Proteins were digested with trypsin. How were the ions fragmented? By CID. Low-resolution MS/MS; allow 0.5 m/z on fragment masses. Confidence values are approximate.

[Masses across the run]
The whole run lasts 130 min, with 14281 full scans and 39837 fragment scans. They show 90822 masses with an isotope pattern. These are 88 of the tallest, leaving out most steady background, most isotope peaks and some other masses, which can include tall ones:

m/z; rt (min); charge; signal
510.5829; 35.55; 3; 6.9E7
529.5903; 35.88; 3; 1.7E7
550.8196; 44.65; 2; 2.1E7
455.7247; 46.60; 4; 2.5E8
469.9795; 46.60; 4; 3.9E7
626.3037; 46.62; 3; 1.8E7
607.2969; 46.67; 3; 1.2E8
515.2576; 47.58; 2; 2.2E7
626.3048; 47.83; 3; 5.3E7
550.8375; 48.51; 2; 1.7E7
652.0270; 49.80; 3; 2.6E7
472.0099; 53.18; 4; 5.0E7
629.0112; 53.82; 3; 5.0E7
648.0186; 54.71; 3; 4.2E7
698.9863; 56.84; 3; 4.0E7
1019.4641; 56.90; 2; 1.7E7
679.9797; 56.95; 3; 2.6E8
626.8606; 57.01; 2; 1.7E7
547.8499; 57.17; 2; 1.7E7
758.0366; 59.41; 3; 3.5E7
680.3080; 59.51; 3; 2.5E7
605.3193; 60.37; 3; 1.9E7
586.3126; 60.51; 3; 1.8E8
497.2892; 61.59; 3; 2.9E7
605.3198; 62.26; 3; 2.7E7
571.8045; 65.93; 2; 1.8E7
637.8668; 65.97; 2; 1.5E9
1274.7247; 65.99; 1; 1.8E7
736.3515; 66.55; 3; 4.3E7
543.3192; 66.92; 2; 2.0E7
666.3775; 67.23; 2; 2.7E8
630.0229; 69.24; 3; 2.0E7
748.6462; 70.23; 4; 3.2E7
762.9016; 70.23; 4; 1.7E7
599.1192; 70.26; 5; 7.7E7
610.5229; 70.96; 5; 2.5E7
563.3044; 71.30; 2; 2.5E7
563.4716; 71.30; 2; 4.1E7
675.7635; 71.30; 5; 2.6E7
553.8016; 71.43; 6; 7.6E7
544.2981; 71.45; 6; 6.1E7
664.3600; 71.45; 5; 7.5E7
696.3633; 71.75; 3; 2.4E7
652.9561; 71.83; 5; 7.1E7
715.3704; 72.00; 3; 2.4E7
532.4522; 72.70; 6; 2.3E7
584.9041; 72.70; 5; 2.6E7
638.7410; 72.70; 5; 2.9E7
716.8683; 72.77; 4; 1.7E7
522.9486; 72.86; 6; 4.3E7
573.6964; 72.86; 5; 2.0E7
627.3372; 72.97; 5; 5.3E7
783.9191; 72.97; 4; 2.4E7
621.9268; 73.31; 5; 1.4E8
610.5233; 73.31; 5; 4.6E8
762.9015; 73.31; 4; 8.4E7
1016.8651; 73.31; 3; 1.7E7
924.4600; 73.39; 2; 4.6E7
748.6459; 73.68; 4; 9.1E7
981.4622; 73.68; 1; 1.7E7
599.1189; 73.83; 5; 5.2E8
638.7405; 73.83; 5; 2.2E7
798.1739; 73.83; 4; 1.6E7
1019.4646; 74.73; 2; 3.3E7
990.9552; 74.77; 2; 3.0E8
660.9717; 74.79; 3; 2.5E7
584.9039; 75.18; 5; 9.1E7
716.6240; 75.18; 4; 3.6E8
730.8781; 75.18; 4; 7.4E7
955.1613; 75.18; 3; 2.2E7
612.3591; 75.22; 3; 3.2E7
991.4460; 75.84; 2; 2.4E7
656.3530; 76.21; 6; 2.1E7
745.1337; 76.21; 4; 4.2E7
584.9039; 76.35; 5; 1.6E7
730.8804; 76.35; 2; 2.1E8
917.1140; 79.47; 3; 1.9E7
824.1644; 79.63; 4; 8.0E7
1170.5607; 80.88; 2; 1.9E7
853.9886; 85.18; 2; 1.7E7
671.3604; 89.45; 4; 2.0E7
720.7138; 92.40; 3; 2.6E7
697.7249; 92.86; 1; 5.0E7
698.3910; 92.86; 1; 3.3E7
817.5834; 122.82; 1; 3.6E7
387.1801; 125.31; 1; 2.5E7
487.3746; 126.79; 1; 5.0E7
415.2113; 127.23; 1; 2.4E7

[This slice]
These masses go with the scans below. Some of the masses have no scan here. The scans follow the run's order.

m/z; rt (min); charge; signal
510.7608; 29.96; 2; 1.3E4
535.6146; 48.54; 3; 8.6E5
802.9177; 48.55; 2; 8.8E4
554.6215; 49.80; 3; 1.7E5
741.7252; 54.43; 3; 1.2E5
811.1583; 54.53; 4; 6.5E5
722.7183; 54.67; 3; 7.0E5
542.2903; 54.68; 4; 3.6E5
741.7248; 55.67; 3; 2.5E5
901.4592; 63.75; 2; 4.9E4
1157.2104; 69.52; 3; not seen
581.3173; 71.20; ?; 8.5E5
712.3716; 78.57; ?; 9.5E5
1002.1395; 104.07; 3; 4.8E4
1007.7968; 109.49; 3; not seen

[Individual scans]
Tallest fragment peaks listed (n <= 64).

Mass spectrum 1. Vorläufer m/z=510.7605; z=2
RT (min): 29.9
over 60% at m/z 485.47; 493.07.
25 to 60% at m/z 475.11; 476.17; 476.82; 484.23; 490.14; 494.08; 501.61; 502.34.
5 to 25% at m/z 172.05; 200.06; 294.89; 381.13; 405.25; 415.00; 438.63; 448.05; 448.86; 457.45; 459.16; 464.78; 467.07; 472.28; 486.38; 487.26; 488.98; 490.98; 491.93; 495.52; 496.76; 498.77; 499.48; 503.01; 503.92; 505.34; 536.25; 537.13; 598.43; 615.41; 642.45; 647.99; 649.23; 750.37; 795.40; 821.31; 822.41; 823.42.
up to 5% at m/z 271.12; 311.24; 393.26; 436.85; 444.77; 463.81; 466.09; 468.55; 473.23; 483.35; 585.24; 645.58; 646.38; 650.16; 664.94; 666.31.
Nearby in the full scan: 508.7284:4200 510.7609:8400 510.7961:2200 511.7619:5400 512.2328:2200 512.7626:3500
Potential peptides:
* [Carbamidomethyl]-AAATLMTER, probability 0.30
Annotated peaks: 172.05 a(2); 200.06 b(2); 271.12 b(3); 405.25 y(3); 485.47 b(5); 486.38 b(5) M+1; 501.61 parent-H2O^2; 536.25 y(4); 750.37 y(6); 821.31 y(7)

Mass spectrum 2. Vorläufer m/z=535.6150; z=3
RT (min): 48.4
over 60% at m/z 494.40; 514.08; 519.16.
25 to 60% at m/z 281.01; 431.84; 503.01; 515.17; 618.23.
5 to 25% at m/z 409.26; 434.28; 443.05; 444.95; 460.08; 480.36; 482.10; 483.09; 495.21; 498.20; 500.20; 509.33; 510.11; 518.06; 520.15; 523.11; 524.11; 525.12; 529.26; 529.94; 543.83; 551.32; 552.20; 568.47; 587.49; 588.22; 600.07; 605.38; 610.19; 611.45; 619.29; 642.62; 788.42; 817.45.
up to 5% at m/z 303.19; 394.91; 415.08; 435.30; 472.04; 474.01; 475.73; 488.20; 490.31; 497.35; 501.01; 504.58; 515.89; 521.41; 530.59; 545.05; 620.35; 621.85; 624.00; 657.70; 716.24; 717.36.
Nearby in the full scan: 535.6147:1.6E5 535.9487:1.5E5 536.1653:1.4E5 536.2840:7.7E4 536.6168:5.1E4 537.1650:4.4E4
Potential peptides:
* RWQAFQAVVSEQR, probability 0.99
Annotated peaks: 303.19 y(2); 444.95 b(7)^2; 494.40 b(8)^2; 519.16 y(4); 520.15 y(4) M+1; 525.12 b(4)-NH3; 529.94 parent-H2O^3; 543.83 b(9)^2; 587.49 b(10)^2; 618.23 y(5); 619.29 y(5) M+1; 788.42 y(7); 817.45 b(6)

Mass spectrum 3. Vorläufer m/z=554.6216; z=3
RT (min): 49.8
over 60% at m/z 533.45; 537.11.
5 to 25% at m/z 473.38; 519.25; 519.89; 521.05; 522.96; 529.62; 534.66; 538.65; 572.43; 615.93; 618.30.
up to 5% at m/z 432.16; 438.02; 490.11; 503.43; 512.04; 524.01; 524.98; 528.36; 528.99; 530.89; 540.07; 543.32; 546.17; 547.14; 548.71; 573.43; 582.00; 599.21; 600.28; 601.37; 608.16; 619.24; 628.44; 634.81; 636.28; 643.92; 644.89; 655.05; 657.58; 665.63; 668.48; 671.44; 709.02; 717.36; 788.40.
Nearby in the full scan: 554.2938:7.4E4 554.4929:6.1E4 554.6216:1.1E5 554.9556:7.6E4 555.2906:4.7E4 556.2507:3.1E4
Relative to scan 2, the neutral mass is about 57.02 Da heavier. The peaks in common include scan 2's y(4) and y(5). Moved by the same mass, divided by the ion's charge: that scan's b(7)^2 to 473.38, b(8)^2 to 522.96, b(9)^2 to 572.43, b(10)^2 to 615.93.
Potential peptides:
* [Carbamidomethyl]-RWQAFQAVVSEQR, probability 0.70
Annotated peaks: 432.16 y(3); 473.38 b(7)^2; 519.25 y(4); 522.96 b(8)^2; 572.43 b(9)^2; 615.93 b(10)^2; 618.30 y(5); 619.24 y(5) M+1

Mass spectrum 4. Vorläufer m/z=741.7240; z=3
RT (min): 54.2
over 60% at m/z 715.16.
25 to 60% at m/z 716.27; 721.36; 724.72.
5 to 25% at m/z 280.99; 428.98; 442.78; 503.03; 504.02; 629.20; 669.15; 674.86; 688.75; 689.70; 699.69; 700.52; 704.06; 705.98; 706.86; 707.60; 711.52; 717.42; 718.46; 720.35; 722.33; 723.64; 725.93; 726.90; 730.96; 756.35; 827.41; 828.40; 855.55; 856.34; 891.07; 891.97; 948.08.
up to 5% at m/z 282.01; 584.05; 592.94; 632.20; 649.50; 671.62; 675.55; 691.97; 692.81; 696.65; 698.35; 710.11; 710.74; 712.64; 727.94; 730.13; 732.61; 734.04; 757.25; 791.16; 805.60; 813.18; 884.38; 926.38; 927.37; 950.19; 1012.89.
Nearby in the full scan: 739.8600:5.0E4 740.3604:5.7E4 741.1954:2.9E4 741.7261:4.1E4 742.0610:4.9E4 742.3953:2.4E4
Potential peptides:
* LSEIAE[Carbamidomethyl]LKDQLVAGEHSQAK, probability 0.20
* LSEIAELKD[Carbamidomethyl]QLVAGEHSQAK, probability 0.10
Annotated peaks, assuming the first: 592.94 b(10)^2; 649.50 b(11)^2; 705.98 y(13)^2; 756.35 y(7); 757.25 y(7) M+1; 827.41 y(8); 855.55 y(15)^2; 891.07 y(16)^2; 926.38 y(9)

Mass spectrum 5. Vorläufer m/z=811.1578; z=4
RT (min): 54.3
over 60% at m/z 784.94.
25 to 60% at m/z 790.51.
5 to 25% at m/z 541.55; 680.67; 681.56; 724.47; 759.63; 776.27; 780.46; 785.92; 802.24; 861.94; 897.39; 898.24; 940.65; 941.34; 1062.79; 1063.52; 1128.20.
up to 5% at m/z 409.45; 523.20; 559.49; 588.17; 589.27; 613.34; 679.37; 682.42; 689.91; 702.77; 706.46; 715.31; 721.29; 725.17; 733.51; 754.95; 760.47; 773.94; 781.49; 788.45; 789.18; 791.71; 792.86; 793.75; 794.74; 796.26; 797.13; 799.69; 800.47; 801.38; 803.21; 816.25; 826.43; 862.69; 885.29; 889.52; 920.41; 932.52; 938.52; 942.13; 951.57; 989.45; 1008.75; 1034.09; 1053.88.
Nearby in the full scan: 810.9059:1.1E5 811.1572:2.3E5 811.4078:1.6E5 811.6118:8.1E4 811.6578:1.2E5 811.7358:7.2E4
Potential peptides: no reliable match

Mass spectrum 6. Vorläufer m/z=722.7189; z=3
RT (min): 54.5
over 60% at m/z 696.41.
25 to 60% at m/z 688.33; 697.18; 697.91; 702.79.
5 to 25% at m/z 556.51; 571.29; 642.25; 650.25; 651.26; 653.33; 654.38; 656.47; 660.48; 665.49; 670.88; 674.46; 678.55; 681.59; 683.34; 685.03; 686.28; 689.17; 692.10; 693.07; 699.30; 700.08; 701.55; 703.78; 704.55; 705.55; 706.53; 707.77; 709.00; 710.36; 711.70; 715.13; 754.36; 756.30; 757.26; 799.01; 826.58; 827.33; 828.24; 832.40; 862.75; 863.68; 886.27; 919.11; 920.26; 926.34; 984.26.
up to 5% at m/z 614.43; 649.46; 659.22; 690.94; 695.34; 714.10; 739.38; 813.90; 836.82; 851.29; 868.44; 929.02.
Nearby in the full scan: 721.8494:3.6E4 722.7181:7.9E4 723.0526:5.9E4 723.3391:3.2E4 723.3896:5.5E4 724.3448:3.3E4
Potential peptides:
* LSEIAELKDQLVAGEHSQAK, probability 0.99
Annotated peaks: 699.30 y(6); 756.30 y(7) or b(7); 799.01 b(15)^2; 827.33 y(8); 828.24 y(8) M+1; 862.75 y(16)^2; 926.34 y(9)

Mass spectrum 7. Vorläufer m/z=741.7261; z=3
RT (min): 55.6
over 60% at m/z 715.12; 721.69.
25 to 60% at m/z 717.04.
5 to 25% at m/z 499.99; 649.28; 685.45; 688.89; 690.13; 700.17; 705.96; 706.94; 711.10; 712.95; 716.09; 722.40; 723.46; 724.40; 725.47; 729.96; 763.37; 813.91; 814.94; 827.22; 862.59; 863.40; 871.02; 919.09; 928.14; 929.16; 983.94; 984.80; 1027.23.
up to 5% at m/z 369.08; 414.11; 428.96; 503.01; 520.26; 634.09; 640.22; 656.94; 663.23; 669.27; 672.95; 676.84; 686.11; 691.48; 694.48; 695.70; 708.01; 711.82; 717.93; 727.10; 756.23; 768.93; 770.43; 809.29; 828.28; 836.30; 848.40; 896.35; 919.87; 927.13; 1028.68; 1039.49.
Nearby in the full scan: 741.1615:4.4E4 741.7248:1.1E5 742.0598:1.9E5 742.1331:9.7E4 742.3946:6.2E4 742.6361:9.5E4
Against scan 6, the neutral mass is about 57.02 Da heavier. The peaks in common include scan 6's y(8) and y(16)^2. Moved by the same mass: scan 6's y(6) to 756.23 (y(7) here).
Potential peptides:
* [Carbamidomethyl]-LSEIAELKDQLVAGEHSQAK, probability 0.85
Annotated peaks: 369.08 b(3)-H2O; 499.99 b(4); 700.17 b(6); 756.23 y(7); 809.29 y(8)-H2O; 827.22 y(8); 828.28 y(8) M+1; 862.59 y(16)^2; 1027.23 y(19)^2

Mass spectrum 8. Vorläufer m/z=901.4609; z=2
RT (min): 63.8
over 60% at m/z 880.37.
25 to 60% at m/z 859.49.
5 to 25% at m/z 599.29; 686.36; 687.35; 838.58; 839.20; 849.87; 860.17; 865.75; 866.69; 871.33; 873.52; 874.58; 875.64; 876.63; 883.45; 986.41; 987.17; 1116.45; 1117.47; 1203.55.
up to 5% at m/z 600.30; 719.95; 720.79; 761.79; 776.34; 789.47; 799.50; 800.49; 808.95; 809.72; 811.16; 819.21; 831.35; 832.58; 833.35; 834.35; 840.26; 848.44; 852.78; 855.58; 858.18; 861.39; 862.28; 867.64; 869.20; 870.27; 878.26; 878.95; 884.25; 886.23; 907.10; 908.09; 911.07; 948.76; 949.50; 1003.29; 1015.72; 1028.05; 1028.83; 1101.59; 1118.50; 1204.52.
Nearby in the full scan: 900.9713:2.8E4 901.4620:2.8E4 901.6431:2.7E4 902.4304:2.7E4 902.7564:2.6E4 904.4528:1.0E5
Potential peptides:
* [Carbamidomethyl]-TLNEWSSQISPDLVR, probability 0.40
Annotated peaks: 599.29 y(5); 600.30 y(5) M+1; 686.36 y(6); 687.35 y(6) M+1; 799.50 y(7); 986.41 b(8)-NH3; 1101.59 y(10); 1116.45 b(9); 1117.47 b(9) M+1; 1203.55 b(10); 1204.52 b(10) M+1

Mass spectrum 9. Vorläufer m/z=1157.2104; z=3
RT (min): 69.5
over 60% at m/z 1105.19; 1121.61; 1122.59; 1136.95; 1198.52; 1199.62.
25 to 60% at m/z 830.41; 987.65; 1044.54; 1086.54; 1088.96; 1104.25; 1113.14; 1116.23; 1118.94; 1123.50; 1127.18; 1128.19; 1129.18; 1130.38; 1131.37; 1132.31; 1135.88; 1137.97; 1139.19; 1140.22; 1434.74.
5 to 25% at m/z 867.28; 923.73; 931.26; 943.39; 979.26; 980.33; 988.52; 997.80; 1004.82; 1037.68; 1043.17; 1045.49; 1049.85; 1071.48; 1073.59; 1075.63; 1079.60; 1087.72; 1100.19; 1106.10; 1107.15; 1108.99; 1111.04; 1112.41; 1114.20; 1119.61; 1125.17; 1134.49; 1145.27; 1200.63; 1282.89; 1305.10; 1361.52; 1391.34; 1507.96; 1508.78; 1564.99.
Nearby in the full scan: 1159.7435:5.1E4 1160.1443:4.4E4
Potential peptides:
* NPENFSGC[Carbamidomethyl]DFAQQIQKENYPSAILQAQAGDK picked at isotope +1, probability 0.50
* NPENFSGC[Carbamidomethyl]DFAQQIQKEN[Deamidated]YPSAILQAQAGDK, probability 0.10
* NPENFSGC[Carbamidomethyl]DFAQ[Deamidated]QIQKENYPSAILQAQAGDK, probability 0.10
* NPENFSGC[Carbamidomethyl]DFAQQ[Deamidated]IQKENYPSAILQAQAGDK, probability 0.10
Annotated peaks, assuming the first: 830.41 y(8); 867.28 y(16)^2; 931.26 y(17)^2; 943.39 y(9); 987.65 y(18)^2; 1135.88 b(19)^2; 1198.52 y(12); 1361.52 y(13); 1507.96 y(27)^2; 1564.99 y(28)^2

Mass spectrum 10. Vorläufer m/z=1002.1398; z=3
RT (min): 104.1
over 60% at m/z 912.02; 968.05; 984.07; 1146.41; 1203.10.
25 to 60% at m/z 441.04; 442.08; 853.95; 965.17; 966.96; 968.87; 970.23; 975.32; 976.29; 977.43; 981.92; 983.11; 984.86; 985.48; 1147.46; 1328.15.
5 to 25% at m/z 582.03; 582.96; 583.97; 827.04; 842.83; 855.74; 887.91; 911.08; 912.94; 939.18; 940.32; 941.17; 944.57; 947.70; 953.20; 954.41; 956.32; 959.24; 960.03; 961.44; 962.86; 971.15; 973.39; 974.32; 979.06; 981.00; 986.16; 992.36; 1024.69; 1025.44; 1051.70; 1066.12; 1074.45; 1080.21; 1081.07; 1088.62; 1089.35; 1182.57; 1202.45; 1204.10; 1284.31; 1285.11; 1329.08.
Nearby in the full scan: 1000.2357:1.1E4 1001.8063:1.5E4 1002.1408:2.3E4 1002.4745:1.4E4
Potential peptides:
* YGESYLDQILN[Deamidated]GMDEELGSLEELEKK picked at isotope +1, probability 0.90
Annotated peaks: 853.95 y(15)^2; 947.70 y(25)^3; 956.32 b(8); 968.05 y(17)^2; 1024.69 y(18)^2; 1088.62 y(19)^2; 1146.41 y(20)^2; 1182.57 b(10); 1202.45 y(21)^2; 1284.31 y(22)^2

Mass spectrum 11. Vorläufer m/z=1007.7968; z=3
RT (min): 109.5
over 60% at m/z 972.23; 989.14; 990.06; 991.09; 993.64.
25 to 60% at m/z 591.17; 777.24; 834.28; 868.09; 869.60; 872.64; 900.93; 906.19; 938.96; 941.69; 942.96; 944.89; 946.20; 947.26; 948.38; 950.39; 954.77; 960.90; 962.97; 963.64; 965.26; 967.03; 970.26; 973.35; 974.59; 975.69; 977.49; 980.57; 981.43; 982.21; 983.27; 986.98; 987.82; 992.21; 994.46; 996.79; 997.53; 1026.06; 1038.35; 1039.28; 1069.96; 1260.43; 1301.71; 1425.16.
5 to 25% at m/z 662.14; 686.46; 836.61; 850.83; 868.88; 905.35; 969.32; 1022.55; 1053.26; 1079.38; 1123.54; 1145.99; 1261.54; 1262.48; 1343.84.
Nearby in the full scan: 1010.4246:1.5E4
Potential peptides:
* [Carbamidomethyl]-YDQATDTILTVTENIFSSMGDAGEMVR, probability 0.35
Annotated peaks: 591.17 y(5); 662.14 y(6); 777.24 y(7); 834.28 y(8); 872.64 y(16)^2; 965.26 y(9) or b(8); 1343.84 y(25)^2

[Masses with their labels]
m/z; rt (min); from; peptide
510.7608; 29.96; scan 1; [Carbamidomethyl]-AAATLMTER (only a guess)
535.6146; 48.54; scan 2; RWQAFQAVVSEQR
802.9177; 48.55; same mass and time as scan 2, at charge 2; RWQAFQAVVSEQR
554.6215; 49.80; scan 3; [Carbamidomethyl]-RWQAFQAVVSEQR (uncertain)
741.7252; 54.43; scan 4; LSEIAE[Carbamidomethyl]LKDQLVAGEHSQAK (only a guess)
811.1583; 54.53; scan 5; no label
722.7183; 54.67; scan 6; LSEIAELKDQLVAGEHSQAK
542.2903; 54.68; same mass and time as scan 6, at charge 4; LSEIAELKDQLVAGEHSQAK
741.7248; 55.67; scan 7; [Carbamidomethyl]-LSEIAELKDQLVAGEHSQAK
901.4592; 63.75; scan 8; [Carbamidomethyl]-TLNEWSSQISPDLVR (only a guess)
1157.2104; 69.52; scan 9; NPENFSGC[Carbamidomethyl]DFAQQIQKENYPSAILQAQAGDK picked at isotope +1 (uncertain)
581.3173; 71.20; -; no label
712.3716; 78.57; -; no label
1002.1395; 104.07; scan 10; YGESYLDQILN[Deamidated]GMDEELGSLEELEKK picked at isotope +1
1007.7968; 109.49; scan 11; [Carbamidomethyl]-YDQATDTILTVTENIFSSMGDAGEMVR (only a guess)